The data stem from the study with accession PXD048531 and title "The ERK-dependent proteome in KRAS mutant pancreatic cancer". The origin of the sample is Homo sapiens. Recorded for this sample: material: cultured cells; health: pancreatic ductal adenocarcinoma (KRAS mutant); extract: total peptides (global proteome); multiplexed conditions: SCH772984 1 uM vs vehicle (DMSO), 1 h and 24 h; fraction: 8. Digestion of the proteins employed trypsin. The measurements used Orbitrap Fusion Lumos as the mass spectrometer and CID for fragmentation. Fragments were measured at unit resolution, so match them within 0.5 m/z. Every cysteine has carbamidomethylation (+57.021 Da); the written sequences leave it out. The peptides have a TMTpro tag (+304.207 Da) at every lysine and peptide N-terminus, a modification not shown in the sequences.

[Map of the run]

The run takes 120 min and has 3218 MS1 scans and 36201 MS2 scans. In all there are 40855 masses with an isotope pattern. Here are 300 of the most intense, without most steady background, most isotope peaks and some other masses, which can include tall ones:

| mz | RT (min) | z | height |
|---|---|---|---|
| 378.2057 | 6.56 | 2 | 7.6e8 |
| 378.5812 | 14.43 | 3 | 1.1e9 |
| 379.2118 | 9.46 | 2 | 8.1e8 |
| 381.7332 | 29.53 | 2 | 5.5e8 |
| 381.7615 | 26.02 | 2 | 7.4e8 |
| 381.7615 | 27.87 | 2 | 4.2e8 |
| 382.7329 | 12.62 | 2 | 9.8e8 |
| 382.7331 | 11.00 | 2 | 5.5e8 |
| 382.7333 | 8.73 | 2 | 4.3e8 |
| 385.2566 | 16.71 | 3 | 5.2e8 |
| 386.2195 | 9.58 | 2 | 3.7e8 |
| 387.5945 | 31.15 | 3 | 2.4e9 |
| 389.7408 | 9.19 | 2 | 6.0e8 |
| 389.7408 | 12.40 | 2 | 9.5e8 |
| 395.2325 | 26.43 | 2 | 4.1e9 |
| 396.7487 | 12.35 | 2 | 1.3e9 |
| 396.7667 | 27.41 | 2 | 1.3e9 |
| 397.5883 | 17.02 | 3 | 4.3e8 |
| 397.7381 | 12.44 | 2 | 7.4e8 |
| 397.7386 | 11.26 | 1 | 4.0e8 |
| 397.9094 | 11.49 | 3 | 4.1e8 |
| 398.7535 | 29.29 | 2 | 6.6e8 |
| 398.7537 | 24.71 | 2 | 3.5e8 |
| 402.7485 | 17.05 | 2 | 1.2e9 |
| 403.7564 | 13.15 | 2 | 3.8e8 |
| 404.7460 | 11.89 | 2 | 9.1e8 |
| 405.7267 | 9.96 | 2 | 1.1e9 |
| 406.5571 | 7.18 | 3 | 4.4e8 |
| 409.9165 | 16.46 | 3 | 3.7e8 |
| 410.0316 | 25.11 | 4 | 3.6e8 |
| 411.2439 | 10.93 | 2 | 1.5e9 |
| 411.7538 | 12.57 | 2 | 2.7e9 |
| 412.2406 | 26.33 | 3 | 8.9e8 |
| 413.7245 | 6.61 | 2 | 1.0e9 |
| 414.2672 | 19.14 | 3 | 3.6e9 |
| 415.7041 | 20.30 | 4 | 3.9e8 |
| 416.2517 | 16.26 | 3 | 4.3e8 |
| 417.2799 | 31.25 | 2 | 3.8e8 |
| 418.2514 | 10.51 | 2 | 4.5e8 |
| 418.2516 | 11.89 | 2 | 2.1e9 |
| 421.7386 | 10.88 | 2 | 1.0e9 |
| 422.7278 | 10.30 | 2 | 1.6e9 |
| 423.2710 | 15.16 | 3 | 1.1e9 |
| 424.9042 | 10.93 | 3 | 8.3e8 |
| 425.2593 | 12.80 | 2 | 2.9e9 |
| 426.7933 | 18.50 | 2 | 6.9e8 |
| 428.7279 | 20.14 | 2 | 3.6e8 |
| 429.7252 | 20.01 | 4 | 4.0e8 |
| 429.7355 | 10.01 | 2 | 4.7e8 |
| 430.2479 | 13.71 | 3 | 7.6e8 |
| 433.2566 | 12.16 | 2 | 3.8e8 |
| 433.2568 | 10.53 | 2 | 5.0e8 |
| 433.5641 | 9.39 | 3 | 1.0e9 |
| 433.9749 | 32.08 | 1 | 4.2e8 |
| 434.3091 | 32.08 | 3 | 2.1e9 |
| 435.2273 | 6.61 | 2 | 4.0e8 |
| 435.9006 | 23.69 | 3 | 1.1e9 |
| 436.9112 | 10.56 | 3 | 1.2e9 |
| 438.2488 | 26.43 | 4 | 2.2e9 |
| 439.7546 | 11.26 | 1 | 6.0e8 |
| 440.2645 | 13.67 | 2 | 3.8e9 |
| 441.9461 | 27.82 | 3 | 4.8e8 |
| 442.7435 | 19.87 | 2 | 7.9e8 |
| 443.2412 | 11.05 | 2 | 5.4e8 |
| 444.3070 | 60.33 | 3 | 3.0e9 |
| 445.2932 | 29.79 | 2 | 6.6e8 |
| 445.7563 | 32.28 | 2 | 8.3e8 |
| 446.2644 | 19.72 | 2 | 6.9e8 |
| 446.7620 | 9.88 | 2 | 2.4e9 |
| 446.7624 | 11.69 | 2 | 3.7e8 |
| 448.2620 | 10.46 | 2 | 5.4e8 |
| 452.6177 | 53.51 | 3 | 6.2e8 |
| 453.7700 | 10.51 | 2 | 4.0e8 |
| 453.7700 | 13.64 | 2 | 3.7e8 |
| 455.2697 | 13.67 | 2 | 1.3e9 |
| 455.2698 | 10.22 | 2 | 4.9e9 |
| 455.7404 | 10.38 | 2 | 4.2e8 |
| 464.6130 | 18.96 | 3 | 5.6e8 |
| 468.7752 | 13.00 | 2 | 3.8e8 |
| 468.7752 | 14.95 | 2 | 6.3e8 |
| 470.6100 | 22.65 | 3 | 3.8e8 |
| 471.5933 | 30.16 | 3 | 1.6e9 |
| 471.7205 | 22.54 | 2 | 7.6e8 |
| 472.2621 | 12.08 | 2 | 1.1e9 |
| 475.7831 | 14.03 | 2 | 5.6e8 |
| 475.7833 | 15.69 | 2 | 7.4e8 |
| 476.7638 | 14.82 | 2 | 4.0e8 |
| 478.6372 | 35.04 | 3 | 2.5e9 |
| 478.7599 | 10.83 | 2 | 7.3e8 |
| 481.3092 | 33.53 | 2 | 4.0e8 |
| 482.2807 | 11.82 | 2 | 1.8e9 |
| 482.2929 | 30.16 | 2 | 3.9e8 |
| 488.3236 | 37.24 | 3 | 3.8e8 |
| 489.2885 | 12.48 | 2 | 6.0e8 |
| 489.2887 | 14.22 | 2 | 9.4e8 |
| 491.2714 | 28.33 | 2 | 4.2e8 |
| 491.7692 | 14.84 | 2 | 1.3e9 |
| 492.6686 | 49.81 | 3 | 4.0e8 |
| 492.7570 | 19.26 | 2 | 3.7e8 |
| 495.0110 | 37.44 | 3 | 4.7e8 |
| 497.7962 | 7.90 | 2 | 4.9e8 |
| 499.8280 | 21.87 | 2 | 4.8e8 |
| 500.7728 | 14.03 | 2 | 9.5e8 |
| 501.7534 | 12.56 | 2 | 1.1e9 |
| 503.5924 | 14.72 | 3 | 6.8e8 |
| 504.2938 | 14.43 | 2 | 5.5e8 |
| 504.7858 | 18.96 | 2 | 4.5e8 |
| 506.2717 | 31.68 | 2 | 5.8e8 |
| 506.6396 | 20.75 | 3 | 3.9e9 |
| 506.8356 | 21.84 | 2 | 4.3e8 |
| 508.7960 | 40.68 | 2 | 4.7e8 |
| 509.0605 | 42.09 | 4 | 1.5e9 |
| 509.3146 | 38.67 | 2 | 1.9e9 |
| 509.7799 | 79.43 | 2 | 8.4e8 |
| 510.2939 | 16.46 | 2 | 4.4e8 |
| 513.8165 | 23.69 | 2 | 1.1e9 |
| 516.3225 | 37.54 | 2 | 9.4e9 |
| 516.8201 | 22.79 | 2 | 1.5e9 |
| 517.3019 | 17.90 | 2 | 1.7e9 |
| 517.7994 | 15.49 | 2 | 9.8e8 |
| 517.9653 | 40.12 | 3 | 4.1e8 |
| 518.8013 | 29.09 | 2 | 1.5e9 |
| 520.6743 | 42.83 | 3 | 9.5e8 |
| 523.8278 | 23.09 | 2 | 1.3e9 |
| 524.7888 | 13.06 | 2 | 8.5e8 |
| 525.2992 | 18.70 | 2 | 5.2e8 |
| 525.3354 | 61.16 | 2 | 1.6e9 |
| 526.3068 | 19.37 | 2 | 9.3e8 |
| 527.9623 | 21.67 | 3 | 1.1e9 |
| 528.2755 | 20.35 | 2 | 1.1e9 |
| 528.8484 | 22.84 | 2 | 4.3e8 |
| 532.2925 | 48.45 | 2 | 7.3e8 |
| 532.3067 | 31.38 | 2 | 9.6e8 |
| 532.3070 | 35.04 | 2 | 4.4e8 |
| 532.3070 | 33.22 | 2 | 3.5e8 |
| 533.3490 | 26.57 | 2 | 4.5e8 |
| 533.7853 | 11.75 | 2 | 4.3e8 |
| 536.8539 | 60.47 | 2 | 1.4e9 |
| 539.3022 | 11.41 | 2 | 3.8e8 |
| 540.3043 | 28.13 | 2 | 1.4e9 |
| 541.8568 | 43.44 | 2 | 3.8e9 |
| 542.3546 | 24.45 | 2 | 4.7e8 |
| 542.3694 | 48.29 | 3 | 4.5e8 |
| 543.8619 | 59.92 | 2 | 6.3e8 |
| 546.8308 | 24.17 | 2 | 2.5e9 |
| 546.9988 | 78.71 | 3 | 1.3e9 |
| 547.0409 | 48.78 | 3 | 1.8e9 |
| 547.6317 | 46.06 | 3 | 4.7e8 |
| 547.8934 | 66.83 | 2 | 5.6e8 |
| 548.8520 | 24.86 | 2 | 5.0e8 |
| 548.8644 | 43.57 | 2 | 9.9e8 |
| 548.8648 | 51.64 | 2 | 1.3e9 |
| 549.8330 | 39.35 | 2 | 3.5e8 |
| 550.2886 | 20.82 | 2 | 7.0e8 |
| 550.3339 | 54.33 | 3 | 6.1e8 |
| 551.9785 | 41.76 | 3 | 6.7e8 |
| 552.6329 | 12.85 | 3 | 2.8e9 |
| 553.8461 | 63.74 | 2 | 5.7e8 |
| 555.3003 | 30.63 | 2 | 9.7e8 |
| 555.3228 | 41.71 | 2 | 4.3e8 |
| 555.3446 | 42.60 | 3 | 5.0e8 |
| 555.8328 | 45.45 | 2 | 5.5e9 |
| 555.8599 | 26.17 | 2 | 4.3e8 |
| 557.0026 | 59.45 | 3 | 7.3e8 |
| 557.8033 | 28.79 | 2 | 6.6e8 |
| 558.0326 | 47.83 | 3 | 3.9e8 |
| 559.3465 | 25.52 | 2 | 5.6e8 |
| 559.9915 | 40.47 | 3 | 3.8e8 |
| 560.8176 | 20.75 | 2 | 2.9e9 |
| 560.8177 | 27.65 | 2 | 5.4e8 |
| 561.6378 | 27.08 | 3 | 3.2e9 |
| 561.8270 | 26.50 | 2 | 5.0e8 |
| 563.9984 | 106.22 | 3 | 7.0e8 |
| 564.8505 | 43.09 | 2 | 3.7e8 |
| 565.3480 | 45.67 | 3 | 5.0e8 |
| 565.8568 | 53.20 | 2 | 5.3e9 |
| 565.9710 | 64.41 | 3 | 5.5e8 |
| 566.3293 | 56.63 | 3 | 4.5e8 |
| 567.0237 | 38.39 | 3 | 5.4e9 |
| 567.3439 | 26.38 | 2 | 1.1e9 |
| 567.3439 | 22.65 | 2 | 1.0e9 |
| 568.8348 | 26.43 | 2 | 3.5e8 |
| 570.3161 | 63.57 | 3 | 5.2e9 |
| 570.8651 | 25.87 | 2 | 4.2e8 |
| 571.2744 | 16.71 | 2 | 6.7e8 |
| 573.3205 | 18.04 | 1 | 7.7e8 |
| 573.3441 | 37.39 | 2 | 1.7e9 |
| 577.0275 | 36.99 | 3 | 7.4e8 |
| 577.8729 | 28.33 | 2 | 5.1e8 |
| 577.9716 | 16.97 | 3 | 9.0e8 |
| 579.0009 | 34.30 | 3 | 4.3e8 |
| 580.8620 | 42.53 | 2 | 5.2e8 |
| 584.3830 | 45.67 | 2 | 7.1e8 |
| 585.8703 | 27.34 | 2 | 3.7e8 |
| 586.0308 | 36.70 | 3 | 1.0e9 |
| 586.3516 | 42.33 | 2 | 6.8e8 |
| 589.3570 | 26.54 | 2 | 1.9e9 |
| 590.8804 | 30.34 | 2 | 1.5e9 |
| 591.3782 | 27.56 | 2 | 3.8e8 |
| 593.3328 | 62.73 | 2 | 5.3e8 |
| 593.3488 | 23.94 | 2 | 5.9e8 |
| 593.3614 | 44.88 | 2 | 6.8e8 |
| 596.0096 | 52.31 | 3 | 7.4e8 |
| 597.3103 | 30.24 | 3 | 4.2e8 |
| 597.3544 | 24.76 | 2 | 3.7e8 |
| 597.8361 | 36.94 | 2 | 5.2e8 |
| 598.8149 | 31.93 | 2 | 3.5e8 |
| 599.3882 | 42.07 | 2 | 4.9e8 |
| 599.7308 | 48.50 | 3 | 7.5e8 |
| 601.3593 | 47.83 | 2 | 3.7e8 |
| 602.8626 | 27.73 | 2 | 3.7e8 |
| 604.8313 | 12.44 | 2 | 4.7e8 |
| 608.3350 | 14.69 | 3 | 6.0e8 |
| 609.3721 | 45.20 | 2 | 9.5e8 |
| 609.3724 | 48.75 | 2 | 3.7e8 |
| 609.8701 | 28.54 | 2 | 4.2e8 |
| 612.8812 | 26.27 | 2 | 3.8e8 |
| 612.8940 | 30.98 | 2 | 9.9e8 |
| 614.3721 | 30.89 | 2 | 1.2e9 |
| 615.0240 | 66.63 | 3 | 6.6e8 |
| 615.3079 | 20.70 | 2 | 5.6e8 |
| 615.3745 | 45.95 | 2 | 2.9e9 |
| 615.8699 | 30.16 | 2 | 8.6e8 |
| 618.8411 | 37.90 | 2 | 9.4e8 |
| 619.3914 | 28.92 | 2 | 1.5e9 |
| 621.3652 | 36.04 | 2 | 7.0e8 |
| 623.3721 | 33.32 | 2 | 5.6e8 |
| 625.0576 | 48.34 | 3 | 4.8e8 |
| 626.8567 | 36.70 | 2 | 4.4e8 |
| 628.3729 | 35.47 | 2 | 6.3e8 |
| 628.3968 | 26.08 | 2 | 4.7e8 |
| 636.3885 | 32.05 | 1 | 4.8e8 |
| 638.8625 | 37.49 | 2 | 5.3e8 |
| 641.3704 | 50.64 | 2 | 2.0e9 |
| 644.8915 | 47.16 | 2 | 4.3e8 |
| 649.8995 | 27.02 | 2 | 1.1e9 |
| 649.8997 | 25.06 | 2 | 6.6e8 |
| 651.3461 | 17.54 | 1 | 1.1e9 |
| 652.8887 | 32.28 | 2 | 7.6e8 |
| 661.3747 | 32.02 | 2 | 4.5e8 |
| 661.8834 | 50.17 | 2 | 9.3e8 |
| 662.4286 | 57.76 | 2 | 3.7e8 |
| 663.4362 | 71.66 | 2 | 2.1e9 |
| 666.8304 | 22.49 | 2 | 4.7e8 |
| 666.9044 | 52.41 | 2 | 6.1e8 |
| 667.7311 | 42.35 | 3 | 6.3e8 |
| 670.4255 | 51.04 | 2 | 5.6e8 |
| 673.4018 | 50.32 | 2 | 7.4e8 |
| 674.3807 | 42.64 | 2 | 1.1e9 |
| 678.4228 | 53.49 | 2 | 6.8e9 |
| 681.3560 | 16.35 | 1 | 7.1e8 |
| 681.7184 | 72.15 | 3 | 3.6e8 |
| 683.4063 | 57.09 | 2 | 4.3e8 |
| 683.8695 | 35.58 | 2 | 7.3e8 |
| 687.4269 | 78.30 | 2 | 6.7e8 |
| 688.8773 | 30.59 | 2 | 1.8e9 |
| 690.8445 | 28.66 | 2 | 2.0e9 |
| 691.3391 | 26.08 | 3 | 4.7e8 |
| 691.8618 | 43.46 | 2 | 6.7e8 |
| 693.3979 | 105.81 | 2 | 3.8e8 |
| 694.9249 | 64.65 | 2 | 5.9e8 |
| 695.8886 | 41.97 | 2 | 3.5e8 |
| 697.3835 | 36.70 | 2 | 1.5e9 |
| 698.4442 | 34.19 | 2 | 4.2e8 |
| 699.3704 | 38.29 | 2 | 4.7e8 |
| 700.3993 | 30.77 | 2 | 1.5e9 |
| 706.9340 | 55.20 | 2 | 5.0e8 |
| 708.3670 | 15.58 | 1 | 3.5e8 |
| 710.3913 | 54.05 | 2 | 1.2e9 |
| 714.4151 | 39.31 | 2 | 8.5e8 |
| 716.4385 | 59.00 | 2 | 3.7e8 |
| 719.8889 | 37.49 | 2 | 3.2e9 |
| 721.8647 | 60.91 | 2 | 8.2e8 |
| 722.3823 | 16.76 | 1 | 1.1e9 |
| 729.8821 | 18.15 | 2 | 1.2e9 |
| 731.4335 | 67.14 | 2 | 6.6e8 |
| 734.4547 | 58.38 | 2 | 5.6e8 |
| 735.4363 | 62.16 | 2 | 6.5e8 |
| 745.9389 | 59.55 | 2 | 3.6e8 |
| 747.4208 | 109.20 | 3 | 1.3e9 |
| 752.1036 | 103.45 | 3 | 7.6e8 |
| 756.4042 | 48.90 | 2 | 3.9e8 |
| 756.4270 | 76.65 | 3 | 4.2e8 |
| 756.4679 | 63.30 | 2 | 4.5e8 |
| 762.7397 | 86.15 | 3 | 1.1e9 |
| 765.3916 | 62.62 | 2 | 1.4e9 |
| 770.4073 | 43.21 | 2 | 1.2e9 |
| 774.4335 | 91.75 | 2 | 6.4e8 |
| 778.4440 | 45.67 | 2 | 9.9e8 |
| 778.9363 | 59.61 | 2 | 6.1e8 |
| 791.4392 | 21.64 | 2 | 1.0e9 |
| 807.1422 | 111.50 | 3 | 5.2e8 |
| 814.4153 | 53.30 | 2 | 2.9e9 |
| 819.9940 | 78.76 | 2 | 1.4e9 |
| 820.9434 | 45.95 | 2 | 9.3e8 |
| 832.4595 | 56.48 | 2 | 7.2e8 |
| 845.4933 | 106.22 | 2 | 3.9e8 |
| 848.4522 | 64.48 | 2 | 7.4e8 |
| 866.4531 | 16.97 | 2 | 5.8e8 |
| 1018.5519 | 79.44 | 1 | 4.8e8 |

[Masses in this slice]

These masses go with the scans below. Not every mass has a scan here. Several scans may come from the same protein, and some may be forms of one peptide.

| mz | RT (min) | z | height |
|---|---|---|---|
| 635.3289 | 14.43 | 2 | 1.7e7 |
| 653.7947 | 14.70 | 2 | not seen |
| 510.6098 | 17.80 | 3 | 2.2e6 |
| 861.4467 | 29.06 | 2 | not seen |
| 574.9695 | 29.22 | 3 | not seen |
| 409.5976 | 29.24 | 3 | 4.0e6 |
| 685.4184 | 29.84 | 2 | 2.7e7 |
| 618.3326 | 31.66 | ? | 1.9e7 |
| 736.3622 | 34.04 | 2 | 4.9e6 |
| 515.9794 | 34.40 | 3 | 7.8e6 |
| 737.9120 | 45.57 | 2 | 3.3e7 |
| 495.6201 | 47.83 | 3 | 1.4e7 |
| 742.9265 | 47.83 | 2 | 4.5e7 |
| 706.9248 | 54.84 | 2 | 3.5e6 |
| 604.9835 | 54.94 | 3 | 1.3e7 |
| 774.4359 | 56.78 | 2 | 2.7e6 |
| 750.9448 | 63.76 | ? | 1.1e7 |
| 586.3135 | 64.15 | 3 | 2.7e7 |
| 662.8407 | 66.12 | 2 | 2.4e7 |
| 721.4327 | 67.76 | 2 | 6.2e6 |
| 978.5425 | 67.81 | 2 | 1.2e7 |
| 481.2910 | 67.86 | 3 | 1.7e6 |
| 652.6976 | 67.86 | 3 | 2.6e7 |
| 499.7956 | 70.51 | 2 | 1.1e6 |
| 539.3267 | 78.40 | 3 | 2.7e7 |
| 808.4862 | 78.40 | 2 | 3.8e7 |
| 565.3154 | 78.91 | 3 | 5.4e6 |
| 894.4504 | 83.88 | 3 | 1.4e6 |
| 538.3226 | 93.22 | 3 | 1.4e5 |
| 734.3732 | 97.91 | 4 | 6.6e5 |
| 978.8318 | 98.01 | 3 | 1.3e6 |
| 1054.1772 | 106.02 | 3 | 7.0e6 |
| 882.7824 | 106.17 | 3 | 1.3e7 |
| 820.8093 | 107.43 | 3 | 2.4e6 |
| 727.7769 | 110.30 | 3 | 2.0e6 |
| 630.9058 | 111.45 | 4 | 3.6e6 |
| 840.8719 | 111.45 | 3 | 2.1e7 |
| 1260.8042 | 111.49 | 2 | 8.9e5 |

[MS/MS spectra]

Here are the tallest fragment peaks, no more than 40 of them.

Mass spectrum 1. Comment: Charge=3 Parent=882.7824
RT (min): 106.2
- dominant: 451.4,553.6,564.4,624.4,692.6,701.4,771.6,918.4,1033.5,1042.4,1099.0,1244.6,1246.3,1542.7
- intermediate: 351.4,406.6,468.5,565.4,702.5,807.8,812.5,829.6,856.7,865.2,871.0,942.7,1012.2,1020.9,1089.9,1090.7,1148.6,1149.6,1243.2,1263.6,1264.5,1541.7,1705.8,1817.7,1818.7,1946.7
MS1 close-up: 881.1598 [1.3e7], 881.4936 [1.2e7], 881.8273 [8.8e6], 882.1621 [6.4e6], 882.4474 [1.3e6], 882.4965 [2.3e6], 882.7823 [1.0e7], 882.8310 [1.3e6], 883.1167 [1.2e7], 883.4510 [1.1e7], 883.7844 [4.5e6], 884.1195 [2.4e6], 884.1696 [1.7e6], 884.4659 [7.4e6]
Assignments:
y3++	351.4
y1+	451.4
b1+	468.5
y6++	553.6
y2+	564.4
y2+ 13C	565.4
b3+	624.4
y8++	692.6
y3+	701.4
y3+ 13C	702.5
b10++ or b4+	771.6
y10++	807.8
y4-NH3+	812.5
y4+	829.6
y11++	865.2
b5+	918.4
y5+	942.7
y13++	1012.2
b6+	1033.5
b14++	1042.4
b7+	1148.6
b7+ 13C	1149.6
b8+	1263.6
b8+ 13C	1264.5
b10+	1541.7
b10+ 13C	1542.7
b12+	1817.7
b12+ 13C	1818.7
Peptide call: YGVFFDDDYDYLQHLK (0.99)
Protein: Protein LTV1 homolog (LTV1, Q96GA3)

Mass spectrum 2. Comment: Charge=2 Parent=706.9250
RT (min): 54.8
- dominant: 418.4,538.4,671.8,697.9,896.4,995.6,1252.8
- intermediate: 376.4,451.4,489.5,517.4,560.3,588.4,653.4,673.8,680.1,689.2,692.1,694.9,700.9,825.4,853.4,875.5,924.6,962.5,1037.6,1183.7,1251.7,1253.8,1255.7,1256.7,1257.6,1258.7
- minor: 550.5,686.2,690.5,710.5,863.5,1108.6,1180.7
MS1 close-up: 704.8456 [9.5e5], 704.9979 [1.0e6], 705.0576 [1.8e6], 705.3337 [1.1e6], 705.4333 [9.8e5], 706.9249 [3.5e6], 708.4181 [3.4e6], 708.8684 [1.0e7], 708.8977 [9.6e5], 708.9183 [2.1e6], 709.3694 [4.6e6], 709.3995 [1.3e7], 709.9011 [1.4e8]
Assignments:
b1+	418.4
y1+	451.4
a2+ or y6-H2O++	489.5
b2+	517.4
y2+	550.5
a3+	560.3
b3+	588.4
parent-H2O++	697.9
y3+	710.5
y4+	825.4
b5+	863.5
y5+	896.4
b6+	962.5
y6+	995.6
Peptide call: LVADCVK (0.99)
Protein: RAF proto-oncogene serine/threonine-protein kinase (RAF1, P04049)

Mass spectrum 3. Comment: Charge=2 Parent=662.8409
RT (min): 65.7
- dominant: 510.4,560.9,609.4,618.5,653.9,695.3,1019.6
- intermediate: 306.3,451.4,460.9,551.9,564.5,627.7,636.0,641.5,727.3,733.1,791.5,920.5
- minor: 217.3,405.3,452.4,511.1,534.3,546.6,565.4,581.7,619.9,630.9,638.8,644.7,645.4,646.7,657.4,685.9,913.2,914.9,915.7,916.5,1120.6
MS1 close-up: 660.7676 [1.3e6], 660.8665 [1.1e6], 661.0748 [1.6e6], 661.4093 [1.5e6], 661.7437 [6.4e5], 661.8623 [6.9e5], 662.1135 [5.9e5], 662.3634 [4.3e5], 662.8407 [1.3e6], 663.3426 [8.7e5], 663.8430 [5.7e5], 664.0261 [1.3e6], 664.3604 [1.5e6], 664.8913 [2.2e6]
Assignments:
y3+	306.3
y4+	405.3
y5+	534.3
b2+	546.6
parent-H2O++	653.9
b4+	791.5
b5+	920.5
b6+	1019.6
b7+	1120.6
Peptide call: LQNMEVTDA (0.99)
Protein: Serine--tRNA ligase, cytoplasmic (SARS1, P49591)

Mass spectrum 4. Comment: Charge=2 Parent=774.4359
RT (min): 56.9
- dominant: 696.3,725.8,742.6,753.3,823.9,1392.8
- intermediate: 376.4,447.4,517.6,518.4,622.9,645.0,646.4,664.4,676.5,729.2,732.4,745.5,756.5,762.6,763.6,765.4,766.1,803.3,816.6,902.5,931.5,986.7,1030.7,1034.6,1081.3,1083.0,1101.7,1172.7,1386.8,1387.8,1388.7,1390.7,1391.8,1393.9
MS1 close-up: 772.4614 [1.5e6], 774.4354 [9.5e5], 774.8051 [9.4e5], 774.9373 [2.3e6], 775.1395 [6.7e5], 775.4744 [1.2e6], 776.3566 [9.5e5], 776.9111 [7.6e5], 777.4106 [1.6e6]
Assignments:
b1+	376.4
b2+	447.4
b3+	518.4
b4+	646.4
y6+	732.4
b5+	745.5
parent-H2O++	765.4
y7+	803.3
b6+	816.6
y8+	902.5
b8+	986.7
y9+	1030.7
y10+	1101.7
y11+	1172.7
Peptide call: AAAQVAGLNCLR (0.99)
Protein: Heat shock 70 kDa protein 4L (HSPA4L, O95757)

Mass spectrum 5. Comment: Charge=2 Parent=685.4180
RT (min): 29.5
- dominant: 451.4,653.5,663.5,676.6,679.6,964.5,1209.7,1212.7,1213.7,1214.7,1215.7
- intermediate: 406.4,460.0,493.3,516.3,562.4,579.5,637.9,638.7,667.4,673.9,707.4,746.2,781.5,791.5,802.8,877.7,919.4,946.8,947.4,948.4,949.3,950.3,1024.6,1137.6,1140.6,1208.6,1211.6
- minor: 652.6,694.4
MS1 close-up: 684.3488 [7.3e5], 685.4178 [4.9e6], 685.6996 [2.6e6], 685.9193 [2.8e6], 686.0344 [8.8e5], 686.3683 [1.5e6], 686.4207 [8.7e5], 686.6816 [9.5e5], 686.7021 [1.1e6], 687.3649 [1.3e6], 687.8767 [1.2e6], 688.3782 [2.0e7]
Assignments:
b1+	406.4
y1+	451.4
b2+	493.3
y2-NH3+	562.4
y2+	579.5
b4+	663.5
parent-H2O++	676.6
y3+	707.4
b5+	791.5
y5+	877.7
b6+	919.4
y6+	964.5
Peptide call: TSGLQQK (0.99)
Protein: Mortality factor 4-like protein 1 (MORF4L1, Q9UBU8)

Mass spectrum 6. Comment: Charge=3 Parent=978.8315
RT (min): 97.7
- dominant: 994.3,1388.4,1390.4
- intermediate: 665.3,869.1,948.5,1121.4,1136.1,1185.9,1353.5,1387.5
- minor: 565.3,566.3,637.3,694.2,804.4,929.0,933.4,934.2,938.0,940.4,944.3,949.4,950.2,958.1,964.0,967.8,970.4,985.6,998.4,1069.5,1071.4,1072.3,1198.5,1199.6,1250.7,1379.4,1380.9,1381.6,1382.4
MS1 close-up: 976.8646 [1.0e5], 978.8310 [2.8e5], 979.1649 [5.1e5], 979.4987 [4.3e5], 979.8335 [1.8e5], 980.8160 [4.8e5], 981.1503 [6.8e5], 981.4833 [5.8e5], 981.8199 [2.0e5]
Assignments:
y4+	565.3
b2+	566.3
a3+	637.3
b3+	665.3
y5+	694.2
b9++	804.4
b10++	869.1
b11++	933.4
y7+	940.4
b6+	948.5
b6+ 13C	949.4
y13++	994.3
b12++	998.4
y8+	1069.5
b14++	1121.4
b15++	1185.9
y9+	1198.5
b18++	1380.9
Peptide call: TCVPADINKEEEFVEEFNR (0.99)
Protein: E3 ubiquitin-protein ligase XIAP (XIAP, P98170)

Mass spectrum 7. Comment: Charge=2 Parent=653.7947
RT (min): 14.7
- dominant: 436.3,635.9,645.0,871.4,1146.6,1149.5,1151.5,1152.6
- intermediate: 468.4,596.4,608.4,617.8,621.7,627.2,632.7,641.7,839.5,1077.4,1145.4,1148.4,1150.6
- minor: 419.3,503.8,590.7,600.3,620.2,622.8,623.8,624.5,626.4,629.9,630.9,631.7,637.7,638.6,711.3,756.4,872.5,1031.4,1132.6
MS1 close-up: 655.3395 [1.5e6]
Assignments:
y3-NH3+	419.3
y3+	436.3
b1+	468.4
b2+	596.4
parent-H2O++	645.0
y5+	711.3
b3+	756.4
y6+	839.5
b4+	871.4
b4+ 13C	872.5
b5+	1031.4
b6+	1132.6
Peptide call: YQCDCTR (0.99)
Protein: Prostaglandin G/H synthase 1 (PTGS1, P23219)

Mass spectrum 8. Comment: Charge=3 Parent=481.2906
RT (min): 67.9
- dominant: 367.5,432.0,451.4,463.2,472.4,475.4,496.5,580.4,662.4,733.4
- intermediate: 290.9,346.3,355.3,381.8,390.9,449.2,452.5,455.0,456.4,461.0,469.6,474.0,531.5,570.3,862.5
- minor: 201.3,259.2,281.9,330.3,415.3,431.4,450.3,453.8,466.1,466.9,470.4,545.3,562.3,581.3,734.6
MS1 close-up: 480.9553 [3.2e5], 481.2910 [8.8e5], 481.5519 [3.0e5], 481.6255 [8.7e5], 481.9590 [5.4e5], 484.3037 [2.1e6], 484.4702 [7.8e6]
Assignments:
y2++	290.9
y3++	355.3
b4++	367.5
y4-H2O++	381.8
y4++	390.9
b5++	432.0
y1+	451.4
y1+ 13C	452.5
y5++	456.4
parent-H2O+++	475.4
b6++	496.5
b2+	531.5
y2-H2O+	562.3
y2+	580.4
y2+ 13C	581.3
b3+	662.4
b4+	733.4
b4+ 13C	734.6
b5+	862.5
Peptide call: LIMAEEK (0.85); or LLMAEEK (0.10)
Leucine and isoleucine cannot be told apart here.
Protein: Trifunctional enzyme subunit beta, mitochondrial (HADHB, P55084) (or a close relative)

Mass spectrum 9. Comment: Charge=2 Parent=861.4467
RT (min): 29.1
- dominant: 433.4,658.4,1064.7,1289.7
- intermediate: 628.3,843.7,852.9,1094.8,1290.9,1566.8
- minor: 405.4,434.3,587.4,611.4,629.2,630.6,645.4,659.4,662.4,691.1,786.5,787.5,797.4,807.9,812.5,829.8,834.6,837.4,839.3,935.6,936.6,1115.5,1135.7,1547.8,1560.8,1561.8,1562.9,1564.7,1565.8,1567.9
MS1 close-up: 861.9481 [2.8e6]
Assignments:
a1+	405.4
b1+	433.4
b3+	587.4
y6-NH3+	611.4
y6+	628.3
y6+ 13C	629.2
a4+	630.6
y14++	645.4
b4+	658.4
b4+ 13C	659.4
b6+	812.5
y11+	1064.7
b9+	1094.8
y12+	1135.7
y14+	1289.7
y14+ 13C	1290.9
b14+	1547.8
Peptide call: QPGAPGGPQPPGSDR (0.99)
Protein: Sphingosine-1-phosphate phosphatase 1 (SGPP1, Q9BX95)

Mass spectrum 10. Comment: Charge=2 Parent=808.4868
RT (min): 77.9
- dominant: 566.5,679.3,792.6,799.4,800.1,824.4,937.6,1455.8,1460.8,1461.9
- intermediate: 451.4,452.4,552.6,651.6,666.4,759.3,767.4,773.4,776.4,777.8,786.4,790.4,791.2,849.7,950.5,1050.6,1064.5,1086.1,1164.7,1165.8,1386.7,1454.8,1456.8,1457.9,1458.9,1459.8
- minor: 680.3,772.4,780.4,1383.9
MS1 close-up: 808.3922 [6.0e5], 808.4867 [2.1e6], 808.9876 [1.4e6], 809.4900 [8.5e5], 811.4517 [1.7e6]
Assignments:
y1+	451.4
y2+	552.6
b2+	566.5
a3+	651.6
y3+	666.4
b3+	679.3
b3+ 13C	680.3
y4+	767.4
b4+	792.6
parent-H2O++	799.4
y5+	824.4
b5+	849.7
y6+	937.6
b6+	950.5
y7+	1050.6
b7+	1064.5
y8+	1164.7
Peptide call: FNILGTNTK (0.99)
Protein: Signal transducer and activator of transcription 3 (STAT3, P40763)

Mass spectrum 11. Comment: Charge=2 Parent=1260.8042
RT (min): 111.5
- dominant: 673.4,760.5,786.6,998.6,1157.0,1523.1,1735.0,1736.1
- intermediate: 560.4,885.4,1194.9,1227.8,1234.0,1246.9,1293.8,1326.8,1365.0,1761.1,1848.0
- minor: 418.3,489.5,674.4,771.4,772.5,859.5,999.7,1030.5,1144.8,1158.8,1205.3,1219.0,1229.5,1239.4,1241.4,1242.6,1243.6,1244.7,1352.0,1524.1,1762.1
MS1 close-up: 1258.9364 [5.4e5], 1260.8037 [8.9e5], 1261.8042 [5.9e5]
Assignments:
b1+	418.3
b2+	489.5
b3+	560.4
b4+	673.4
b4+ 13C	674.4
y4+	760.5
b5+	786.6
y5+	859.5
b7+	998.6
b7+ 13C	999.7
y8+	1157.0
b9+	1194.9
y9+	1227.8
b10+	1293.8
y10+	1326.8
b11+	1365.0
y12+	1523.1
y12+ 13C	1524.1
y14+	1735.0
y14+ 13C	1736.1
b15+	1761.1
b15+ 13C	1762.1
y15+	1848.0
Peptide call: LAAIIPDPVVAPSIVPVLK (0.99)
Protein: Cleavage stimulation factor subunit 3 (CSTF3, Q12996)

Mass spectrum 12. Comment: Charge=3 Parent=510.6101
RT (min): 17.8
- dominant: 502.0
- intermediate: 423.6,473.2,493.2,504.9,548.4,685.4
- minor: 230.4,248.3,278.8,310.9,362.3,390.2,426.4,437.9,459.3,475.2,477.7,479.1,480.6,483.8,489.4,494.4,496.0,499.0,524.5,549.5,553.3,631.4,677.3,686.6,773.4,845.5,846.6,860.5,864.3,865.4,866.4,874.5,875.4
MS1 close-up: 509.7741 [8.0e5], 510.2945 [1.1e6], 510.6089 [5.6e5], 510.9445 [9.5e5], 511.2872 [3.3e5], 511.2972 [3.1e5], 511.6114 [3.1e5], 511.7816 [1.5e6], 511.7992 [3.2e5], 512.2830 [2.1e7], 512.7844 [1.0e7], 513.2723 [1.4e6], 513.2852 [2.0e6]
Assignments:
b1+	362.3
y9++	423.6
y4+	426.4
parent-H2O+++	504.9
y7+	677.3
b4+	685.4
y9+	845.5
y9+ 13C	846.6
Peptide call: GPPEPAGHGPGPR (0.99)
Protein: Mitogen-activated protein kinase kinase kinase 10 (MAP3K10, Q02779)

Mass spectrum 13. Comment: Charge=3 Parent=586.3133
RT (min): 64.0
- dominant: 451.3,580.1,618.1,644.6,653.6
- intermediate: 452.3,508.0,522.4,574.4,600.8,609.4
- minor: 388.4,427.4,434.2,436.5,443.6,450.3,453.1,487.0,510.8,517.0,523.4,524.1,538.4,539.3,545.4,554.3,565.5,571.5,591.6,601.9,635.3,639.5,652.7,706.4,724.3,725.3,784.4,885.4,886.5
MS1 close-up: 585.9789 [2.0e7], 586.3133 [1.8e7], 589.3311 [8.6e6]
Assignments:
y5-H2O++	427.4
y1+	451.3
y1+ 13C	452.3
b6-H2O++	508.0
b6++	517.0
y2+	538.4
y2+ 13C	539.3
parent-H2O+++	580.1
b8-H2O++	600.8
b9-H2O++	644.6
b9++	653.6
y4-H2O+	706.4
y4+	724.3
y4+ 13C	725.3
b5+	885.4
b5+ 13C	886.5
Peptide call: MTFNSFEGSK at M+1 (0.99)
Protein: E3 ubiquitin-protein ligase XIAP (XIAP, P98170)

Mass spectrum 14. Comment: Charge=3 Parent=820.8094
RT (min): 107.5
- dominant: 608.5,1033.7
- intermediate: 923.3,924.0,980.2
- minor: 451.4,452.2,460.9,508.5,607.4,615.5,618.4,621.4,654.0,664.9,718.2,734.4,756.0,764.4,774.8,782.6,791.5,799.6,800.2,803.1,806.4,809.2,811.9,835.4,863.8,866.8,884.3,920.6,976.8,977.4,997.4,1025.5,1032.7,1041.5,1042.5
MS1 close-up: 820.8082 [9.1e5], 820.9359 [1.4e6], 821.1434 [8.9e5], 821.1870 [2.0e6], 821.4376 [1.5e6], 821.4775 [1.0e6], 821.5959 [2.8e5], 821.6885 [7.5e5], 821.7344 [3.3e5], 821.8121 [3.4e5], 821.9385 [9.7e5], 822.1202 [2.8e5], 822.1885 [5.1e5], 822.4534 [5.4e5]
Assignments:
y1+	451.4
y2+	508.5
b2+	608.5
y3+	621.4
b8++	654.0
b13++	920.6
Peptide call: RFPLYPLDFTDGIIGK (0.99)
Protein: Solute carrier family 4 member 11 (SLC4A11, Q8NBS3)

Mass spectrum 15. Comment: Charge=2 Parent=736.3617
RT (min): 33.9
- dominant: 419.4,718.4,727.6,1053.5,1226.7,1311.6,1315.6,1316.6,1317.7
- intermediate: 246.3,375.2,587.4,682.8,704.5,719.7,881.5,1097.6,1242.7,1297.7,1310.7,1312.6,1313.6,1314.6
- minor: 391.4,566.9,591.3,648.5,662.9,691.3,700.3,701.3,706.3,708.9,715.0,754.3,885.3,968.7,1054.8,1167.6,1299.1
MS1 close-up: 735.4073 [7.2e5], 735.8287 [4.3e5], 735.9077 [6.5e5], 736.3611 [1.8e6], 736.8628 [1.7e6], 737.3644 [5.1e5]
Assignments:
y2+	246.3
y3+	375.2
a1+	391.4
b1+	419.4
b3+	587.4
y5+	591.3
b4-H2O+	700.3
b4-NH3+	701.3
b4+	718.4
parent-H2O++	727.6
y6+	754.3
b5+	881.5
y7+	885.3
b6+	968.7
y9+	1053.5
b7+	1097.6
b8+	1226.7
b9+	1297.7
Peptide call: NPAMYSEEAR (0.99)
Protein: E3 ubiquitin-protein ligase XIAP (XIAP, P98170)

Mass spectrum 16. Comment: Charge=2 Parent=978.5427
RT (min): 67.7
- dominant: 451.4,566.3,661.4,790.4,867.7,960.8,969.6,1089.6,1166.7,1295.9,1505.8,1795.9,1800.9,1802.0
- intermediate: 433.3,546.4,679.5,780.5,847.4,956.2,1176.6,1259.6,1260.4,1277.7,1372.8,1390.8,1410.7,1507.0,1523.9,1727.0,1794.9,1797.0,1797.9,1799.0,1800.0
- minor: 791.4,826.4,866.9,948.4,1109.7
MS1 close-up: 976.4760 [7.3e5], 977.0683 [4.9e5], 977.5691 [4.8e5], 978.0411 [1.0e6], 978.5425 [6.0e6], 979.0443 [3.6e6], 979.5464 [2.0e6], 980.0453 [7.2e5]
Assignments:
b1+	433.3
y1+	451.4
b2+	546.4
y2+	566.3
b3+	661.4
y3+	679.5
y4+	780.5
b4+	790.4
b4+ 13C	791.4
b5+	847.4
y5+	867.7
parent-H2O++	969.6
b7+	1089.6
y7+	1109.7
y8+	1166.7
b8+	1176.6
b9-H2O+	1259.6
b9+	1277.7
y9+	1295.9
b10-H2O+	1372.8
b10+	1390.8
y10+	1410.7
b11+	1505.8
b11+ 13C	1507.0
y11+	1523.9
Peptide call: QLDEGEISTIDK (0.99)
Protein: Prolyl 4-hydroxylase subunit alpha-1 (P4HA1, P13674)

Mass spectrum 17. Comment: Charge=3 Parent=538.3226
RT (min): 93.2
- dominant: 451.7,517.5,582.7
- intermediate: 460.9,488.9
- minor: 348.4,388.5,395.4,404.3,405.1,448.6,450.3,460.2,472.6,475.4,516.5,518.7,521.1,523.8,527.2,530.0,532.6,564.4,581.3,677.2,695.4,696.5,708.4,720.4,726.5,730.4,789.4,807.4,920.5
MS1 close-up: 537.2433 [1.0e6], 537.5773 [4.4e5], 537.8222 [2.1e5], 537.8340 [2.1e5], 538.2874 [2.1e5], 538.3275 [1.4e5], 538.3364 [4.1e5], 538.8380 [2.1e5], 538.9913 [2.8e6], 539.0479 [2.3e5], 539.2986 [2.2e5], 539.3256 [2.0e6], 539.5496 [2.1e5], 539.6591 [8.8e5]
Assignments:
y5++	460.9
b7++	517.5
y5+	920.5
Peptide call: SPGFILDQK (0.55)
Protein: Outer dynein arm-docking complex subunit 1 (ODAD1, Q96M63), if the peptide is right

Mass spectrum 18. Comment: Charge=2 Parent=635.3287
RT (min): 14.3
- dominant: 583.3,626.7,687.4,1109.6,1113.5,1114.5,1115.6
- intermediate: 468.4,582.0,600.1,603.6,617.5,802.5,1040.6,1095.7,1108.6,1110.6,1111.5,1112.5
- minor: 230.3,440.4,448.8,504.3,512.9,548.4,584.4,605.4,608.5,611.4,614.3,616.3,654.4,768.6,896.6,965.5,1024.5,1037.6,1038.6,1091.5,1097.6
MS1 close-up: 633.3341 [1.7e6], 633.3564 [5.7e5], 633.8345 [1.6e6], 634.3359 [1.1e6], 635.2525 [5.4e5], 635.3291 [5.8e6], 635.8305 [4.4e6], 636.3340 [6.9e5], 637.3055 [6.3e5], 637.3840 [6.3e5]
Assignments:
a1+	440.4
b1+	468.4
b2+	583.3
b2+ 13C	584.4
y5+	616.3
parent-H2O++	626.7
b3+	654.4
y6+	687.4
b4+	768.6
y7+	802.5
b5+	896.6
b6+	1024.5
b7+	1095.7
Peptide call: YDANQQAR (0.99)
Protein: Solute carrier family 35 member E1 (SLC35E1, Q96K37)

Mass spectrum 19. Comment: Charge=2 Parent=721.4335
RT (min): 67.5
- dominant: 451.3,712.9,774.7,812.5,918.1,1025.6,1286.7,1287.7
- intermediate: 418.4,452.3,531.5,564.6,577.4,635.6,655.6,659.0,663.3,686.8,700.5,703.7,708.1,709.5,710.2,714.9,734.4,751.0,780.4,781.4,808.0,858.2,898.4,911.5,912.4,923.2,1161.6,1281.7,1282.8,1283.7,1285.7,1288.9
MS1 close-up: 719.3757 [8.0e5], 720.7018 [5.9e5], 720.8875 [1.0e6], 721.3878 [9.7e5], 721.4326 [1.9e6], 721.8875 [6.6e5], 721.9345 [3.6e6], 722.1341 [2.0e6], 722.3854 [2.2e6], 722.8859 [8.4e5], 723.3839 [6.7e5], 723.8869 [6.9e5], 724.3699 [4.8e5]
Assignments:
b1+	418.4
y1+	451.3
y1+ 13C	452.3
b2+	531.5
y3+	709.5
parent-H2O++	712.9
y4+	780.4
y5+	911.5
Peptide call: LIMAEEK (0.85); or LLMAEEK (0.10)
Leucine and isoleucine cannot be told apart here.
Protein: Trifunctional enzyme subunit beta, mitochondrial (HADHB, P55084) (or a close relative)

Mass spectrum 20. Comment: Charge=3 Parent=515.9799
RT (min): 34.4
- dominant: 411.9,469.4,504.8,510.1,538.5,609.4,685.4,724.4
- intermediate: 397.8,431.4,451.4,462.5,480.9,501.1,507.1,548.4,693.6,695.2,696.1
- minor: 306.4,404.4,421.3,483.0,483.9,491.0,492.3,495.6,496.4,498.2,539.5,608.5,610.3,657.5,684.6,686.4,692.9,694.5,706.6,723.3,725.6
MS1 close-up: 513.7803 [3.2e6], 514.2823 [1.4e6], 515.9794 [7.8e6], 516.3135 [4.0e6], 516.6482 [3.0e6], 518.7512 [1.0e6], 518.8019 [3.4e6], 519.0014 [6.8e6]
Assignments:
b1+	404.4
b5++	411.9
y5++	431.4
y1+	451.4
b6++	469.4
b7++	504.8
parent-H2O+++	510.1
y2+	538.5
y2+ 13C	539.5
b8++	548.4
y3+	609.4
y3+ 13C	610.3
b4+	685.4
b4+ 13C	686.4
y4+	724.4
y4+ 13C	725.6
Peptide call: VLPAHDASK (0.99)
Protein: Filamin-C (FLNC, Q14315)

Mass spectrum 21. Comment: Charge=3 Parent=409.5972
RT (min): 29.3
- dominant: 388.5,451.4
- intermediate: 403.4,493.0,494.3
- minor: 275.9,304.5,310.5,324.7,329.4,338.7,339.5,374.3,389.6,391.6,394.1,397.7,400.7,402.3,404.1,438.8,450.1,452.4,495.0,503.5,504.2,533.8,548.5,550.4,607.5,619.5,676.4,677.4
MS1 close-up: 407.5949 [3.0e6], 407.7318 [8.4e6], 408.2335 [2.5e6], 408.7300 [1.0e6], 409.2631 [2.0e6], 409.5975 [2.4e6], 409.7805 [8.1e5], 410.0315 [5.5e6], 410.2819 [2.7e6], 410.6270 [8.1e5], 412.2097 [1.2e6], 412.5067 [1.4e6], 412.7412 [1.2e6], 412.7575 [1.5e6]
Assignments:
y2++	275.9
y3++	304.5
b4++	310.5
b5++	338.7
b6++	388.5
parent-H2O+++	403.4
y1+	451.4
y1+ 13C	452.4
b4+	619.5
b5+	676.4
b5+ 13C	677.4
Peptide call: ATAAGVK at M+1 (0.90)
Protein: Proteasome subunit alpha type-6 (PSMA6, P60900)

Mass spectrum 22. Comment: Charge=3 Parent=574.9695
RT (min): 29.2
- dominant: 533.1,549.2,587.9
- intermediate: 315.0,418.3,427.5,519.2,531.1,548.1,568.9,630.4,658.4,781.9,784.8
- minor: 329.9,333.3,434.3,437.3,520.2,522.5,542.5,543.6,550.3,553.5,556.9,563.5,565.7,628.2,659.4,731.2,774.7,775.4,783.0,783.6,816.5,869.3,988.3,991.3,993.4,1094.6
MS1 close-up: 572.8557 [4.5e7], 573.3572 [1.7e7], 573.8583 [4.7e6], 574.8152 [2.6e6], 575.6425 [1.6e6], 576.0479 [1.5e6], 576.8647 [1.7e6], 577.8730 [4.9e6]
Assignments:
y6++	315.0
y8-H2O++	418.3
y8++	427.5
y4+	434.3
y5+	531.1
y11++	533.1
b9++	548.1
y6+	628.2
a4+	630.4
b4+	658.4
b4+ 13C	659.4
b7+	869.3
b9+	1094.6
Peptide call: QPGAPGGPQPPGSDR at M+1 (0.35)
Protein: Sphingosine-1-phosphate phosphatase 1 (SGPP1, Q9BX95), if the peptide is right

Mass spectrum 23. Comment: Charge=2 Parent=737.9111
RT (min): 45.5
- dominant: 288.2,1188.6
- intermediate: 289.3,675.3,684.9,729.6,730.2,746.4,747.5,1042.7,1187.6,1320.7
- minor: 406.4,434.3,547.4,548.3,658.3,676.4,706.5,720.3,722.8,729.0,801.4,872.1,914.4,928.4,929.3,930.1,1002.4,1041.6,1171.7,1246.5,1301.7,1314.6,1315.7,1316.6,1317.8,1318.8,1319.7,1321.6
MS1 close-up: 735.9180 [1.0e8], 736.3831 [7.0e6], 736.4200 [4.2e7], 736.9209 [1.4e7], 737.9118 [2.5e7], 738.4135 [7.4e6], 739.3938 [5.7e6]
Assignments:
y2+	288.2
a1+	406.4
b1+	434.3
b2+	547.4
b3-NH3+	658.3
b3+	675.3
b3+ 13C	676.4
parent-H2O++	729.0
b4+	746.4
b6+	914.4
y9+	928.4
y10+	1041.6
b9+	1187.6
Peptide call: EIQAPASADIR (0.75)
Protein: U3 small nucleolar RNA-interacting protein 2 (RRP9, O43818), if the peptide is right

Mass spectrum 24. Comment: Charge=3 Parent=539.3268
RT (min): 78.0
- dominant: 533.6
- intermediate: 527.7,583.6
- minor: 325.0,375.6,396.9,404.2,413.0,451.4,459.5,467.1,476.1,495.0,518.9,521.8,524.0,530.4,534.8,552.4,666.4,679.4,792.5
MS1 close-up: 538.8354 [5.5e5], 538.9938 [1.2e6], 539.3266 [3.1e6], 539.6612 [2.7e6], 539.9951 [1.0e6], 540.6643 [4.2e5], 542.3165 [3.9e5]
The same neutral mass as scan 10, at another charge and at about the same time. Shared peaks include scan 10's b3+, y1+ and y2+.
Assignments:
y1+	451.4
b6++	476.1
b7-H2O++	524.0
parent-H2O+++	533.6
y2+	552.4
b8++	583.6
b3+	679.4
Peptide call: FNILGTNTK (0.99)
Protein: Signal transducer and activator of transcription 3 (STAT3, P40763)

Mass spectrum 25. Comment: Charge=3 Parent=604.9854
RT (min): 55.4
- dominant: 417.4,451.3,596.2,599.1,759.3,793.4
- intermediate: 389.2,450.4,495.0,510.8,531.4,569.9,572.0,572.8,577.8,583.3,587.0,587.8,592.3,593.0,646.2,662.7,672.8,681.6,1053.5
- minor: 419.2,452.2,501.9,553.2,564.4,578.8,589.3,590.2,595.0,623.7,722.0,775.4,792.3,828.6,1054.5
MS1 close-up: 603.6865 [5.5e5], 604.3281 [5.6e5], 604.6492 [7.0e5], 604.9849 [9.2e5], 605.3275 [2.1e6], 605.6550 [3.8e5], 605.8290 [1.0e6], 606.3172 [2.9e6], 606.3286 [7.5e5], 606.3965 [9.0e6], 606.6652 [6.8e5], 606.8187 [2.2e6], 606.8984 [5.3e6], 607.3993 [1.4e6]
Assignments: -
Peptide call: not identified

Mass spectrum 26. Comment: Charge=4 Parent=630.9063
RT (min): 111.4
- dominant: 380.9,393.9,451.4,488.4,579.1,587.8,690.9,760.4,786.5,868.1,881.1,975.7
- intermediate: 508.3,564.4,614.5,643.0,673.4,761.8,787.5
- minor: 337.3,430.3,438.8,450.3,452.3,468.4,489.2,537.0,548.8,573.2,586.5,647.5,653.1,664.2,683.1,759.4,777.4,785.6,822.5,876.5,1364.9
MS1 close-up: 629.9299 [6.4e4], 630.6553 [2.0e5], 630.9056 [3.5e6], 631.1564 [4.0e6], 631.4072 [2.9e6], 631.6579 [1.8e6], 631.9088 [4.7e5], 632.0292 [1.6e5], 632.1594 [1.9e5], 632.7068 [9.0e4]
Same neutral mass as scan 11, at another charge and at about the same time. The peaks in common include that scan's b4+, b5+, b11+ and y4+.
Assignments:
b4++	337.3
y4++	380.9
b5++	393.9
y5++	430.3
y1+	451.4
y1+ 13C	452.3
y2+	564.4
y8++	579.1
y9++	614.5
b10++	647.5
y10++	664.2
b4+	673.4
b11++	683.1
y4+	760.4
y12++	761.8
b5+	786.5
b5+ 13C	787.5
b14-H2O++	822.5
y14++	868.1
b15++	881.1
b11+	1364.9
Peptide call: LAAIIPDPVVAPSIVPVLK (0.99)
Protein: Cleavage stimulation factor subunit 3 (CSTF3, Q12996)

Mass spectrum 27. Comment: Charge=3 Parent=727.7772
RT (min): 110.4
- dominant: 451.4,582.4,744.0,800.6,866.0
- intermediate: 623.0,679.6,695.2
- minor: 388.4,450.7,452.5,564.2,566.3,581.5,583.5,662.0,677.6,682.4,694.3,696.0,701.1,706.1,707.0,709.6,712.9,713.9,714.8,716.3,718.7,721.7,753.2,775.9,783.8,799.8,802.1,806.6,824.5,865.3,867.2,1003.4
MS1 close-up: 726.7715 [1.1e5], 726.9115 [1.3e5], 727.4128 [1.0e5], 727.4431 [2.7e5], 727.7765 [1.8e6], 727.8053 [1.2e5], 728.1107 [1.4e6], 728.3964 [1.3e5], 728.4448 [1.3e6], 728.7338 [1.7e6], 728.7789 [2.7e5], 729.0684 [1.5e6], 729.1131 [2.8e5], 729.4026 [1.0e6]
Assignments:
y1+	451.4
y1+ 13C	452.5
y2+	582.4
y2+ 13C	583.5
b9++	623.0
b10++	679.6
y3+	695.2
b11++	744.0
y11++	775.9
b12++	800.6
y4-H2O+	806.6
y4+	824.5
b13++	866.0
Peptide call: VNLTGTIQLLEIMK (0.90)
Protein: UDP-glucose 4-epimerase (GALE, Q14376)

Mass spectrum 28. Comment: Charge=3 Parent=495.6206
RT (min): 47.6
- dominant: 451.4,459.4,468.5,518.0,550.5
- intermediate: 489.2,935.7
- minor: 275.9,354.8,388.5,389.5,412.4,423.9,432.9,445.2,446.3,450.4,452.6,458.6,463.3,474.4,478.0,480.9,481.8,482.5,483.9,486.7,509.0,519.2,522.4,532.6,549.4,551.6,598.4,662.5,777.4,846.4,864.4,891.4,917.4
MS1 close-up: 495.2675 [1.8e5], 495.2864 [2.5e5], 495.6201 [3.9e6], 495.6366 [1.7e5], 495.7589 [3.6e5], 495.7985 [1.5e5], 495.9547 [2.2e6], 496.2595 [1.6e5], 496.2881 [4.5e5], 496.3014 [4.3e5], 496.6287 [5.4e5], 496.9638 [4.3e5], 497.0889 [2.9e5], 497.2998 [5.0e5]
Assignments:
y2++	275.9
y4++	354.8
b5-H2O++	423.9
b5++	432.9
y1+	451.4
y1+ 13C	452.6
b6-H2O++	459.4
b6++	468.5
b7-H2O++	509.0
b7++	518.0
b2+	549.4
y2+	550.5
y2+ 13C	551.6
b4+	777.4
b5-H2O+	846.4
b6-H2O+	917.4
b6+	935.7
Peptide call: DEIDSAVK (0.99)
Protein: Tryptophan--tRNA ligase, cytoplasmic (WARS1, P23381)

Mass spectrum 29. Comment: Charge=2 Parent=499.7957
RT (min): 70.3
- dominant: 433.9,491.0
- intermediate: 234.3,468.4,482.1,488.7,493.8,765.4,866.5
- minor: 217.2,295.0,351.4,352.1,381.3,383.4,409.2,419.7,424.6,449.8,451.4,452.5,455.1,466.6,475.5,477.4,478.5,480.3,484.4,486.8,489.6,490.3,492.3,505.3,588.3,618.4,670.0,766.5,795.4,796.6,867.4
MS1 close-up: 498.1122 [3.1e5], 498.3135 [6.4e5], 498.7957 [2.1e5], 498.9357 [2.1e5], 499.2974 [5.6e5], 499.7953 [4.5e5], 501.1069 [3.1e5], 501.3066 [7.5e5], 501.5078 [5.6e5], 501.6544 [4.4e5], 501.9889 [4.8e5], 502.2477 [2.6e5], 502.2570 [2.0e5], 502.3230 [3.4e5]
Assignments: -
Peptide call: not identified

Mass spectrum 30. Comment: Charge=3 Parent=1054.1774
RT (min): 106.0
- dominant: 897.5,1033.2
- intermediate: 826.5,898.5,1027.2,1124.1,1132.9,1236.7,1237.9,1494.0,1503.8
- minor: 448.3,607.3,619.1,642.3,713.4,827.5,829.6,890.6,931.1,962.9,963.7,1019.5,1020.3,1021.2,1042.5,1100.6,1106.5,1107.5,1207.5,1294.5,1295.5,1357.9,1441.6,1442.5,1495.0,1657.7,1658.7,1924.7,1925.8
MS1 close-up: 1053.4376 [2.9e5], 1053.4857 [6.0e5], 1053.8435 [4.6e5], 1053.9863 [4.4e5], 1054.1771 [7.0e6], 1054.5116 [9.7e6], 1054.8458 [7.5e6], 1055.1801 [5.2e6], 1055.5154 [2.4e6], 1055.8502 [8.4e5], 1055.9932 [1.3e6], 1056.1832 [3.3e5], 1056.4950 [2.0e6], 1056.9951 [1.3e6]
Assignments:
y4+	448.3
y6+	642.3
b3+	713.4
b4+	826.5
b4+ 13C	827.5
y15++	829.6
b5+	897.5
b5+ 13C	898.5
y18++	962.9
y10+	1106.5
y10+ 13C	1107.5
y21++	1132.9
y11+	1207.5
b8+	1236.7
b8+ 13C	1237.9
y12+	1294.5
y12+ 13C	1295.5
y13+	1441.6
y13+ 13C	1442.5
b25++	1494.0
b11+	1503.8
y15+	1657.7
y15+ 13C	1658.7
y18+	1924.7
y18+ 13C	1925.8
Peptide call: FNFLAPELPAVSEFSTSETM(+15.99)GHSADR (0.99)
Protein: Trifunctional enzyme subunit beta, mitochondrial (HADHB, P55084)

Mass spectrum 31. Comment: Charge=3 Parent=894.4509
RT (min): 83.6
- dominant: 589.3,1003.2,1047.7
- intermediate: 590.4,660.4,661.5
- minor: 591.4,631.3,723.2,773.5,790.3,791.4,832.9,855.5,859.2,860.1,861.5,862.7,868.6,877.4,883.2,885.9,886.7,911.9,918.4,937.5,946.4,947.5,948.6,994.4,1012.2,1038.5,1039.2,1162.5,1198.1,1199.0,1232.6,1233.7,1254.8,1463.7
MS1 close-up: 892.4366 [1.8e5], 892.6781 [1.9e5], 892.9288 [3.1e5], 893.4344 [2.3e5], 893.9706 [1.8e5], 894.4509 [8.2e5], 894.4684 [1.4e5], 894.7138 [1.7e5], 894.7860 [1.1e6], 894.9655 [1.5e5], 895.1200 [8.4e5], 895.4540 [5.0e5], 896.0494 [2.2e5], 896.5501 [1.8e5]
Assignments:
y5+	589.3
y5+ 13C	590.4
y6+	660.4
y7+	773.5
b4+	790.3
b13++	832.9
b15++	911.9
b6+	918.4
y19-H2O++	937.5
b9+	1232.6
b9+ 13C	1233.7
Peptide call: ENIEGAQDATENSASSLAPGFIR (0.90)
Protein: Tyrosine-protein kinase ABL2 (ABL2, P42684)

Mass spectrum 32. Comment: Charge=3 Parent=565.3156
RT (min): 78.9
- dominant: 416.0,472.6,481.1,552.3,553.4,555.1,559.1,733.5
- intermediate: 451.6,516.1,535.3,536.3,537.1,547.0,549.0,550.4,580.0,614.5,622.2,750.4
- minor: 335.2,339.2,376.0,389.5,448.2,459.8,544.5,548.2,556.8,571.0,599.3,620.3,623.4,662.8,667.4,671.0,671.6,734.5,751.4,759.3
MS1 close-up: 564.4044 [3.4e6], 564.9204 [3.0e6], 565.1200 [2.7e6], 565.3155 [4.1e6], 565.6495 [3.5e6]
Assignments:
y2+	335.2
y3+	448.2
b6++	472.6
y8++	481.1
y4+	535.3
parent-H2O+++	559.1
b8-H2O++	571.0
b8++	580.0
b9-H2O++	614.5
b3+	620.3
y5+	622.2
b10-H2O++	671.0
b4+	733.5
b4+ 13C	734.5
y6+	750.4
y6+ 13C	751.4
Peptide call: SIDLPIQSSLCR at M+1 (0.99)
Protein: Heat shock 70 kDa protein 4L (HSPA4L, O95757)

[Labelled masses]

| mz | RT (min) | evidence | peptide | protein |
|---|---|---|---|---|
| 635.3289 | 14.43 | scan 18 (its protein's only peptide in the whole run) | YDANQQAR | SLC35E1 (rests on one peptide) |
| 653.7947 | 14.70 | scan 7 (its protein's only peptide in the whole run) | YQCDCTR | PTGS1 (rests on one peptide) |
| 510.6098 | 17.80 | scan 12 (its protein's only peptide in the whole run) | GPPEPAGHGPGPR | MAP3K10 (rests on one peptide) |
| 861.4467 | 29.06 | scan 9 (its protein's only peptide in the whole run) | QPGAPGGPQPPGSDR | SGPP1 (rests on one peptide) |
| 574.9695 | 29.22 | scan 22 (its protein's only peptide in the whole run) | QPGAPGGPQPPGSDR at M+1 (only a guess) | SGPP1, if the peptide is right (rests on one peptide) |
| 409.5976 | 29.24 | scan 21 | ATAAGVK at M+1 | PSMA6 |
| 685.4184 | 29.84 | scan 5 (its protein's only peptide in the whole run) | TSGLQQK | MORF4L1 (rests on one peptide) |
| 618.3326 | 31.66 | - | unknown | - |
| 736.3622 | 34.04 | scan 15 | NPAMYSEEAR | XIAP |
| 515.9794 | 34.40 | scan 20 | VLPAHDASK | FLNC |
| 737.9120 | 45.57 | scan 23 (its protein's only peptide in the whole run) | EIQAPASADIR (uncertain) | RRP9, if the peptide is right (rests on one peptide) |
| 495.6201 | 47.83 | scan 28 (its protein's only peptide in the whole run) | DEIDSAVK | WARS1 (rests on one peptide) |
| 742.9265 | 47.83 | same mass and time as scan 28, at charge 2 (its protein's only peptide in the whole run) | DEIDSAVK | WARS1 (rests on one peptide) |
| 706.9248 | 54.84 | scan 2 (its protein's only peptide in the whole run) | LVADCVK | RAF1 (rests on one peptide) |
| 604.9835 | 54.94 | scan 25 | unknown | - |
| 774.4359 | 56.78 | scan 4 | AAAQVAGLNCLR | HSPA4L |
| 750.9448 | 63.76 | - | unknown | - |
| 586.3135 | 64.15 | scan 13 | MTFNSFEGSK at M+1 | XIAP |
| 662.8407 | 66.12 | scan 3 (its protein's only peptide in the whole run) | LQNMEVTDA | SARS1 (rests on one peptide) |
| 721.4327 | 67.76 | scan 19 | LIMAEEK | HADHB (or a close relative) |
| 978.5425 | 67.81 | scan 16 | QLDEGEISTIDK | P4HA1 |
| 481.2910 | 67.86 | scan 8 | LIMAEEK | HADHB (or a close relative) |
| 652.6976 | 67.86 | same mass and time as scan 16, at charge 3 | QLDEGEISTIDK | P4HA1 |
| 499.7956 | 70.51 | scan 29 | unknown | - |
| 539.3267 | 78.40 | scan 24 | FNILGTNTK | STAT3 |
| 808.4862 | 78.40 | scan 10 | FNILGTNTK | STAT3 |
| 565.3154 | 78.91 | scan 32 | SIDLPIQSSLCR at M+1 | HSPA4L |
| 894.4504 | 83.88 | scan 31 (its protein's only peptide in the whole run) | ENIEGAQDATENSASSLAPGFIR | ABL2 (rests on one peptide) |
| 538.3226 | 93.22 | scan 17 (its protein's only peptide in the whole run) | SPGFILDQK (uncertain) | ODAD1, if the peptide is right (rests on one peptide) |
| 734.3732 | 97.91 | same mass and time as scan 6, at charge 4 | TCVPADINKEEEFVEEFNR | XIAP |
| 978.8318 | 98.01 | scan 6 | TCVPADINKEEEFVEEFNR | XIAP |
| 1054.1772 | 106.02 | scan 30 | FNFLAPELPAVSEFSTSETM(+15.99)GHSADR | HADHB |
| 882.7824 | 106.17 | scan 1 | YGVFFDDDYDYLQHLK | LTV1 |
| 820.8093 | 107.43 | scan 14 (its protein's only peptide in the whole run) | RFPLYPLDFTDGIIGK | SLC4A11 (rests on one peptide) |
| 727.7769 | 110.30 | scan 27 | VNLTGTIQLLEIMK | GALE |
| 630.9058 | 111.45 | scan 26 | LAAIIPDPVVAPSIVPVLK | CSTF3 |
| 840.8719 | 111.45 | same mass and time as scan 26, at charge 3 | LAAIIPDPVVAPSIVPVLK | CSTF3 |
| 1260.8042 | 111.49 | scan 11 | LAAIIPDPVVAPSIVPVLK | CSTF3 |

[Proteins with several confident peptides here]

- Scans 4 and 32: 2 peptides of Heat shock 70 kDa protein 4L (HSPA4L, O95757). These scans cover residues 158-169 and 579-590 of its 839 residues.
- Scans 6, 13 and 15: 3 peptides of E3 ubiquitin-protein ligase XIAP (XIAP, P98170). These scans cover residues 1-29 and 157-166 of its 497 residues.
- Scans 8, 19 and 30: 2 peptides of Trifunctional enzyme subunit beta, mitochondrial (HADHB, P55084). These scans cover residues 204-229 and 319-325 of its 474 residues. 1 of the peptides could also come from a close relative.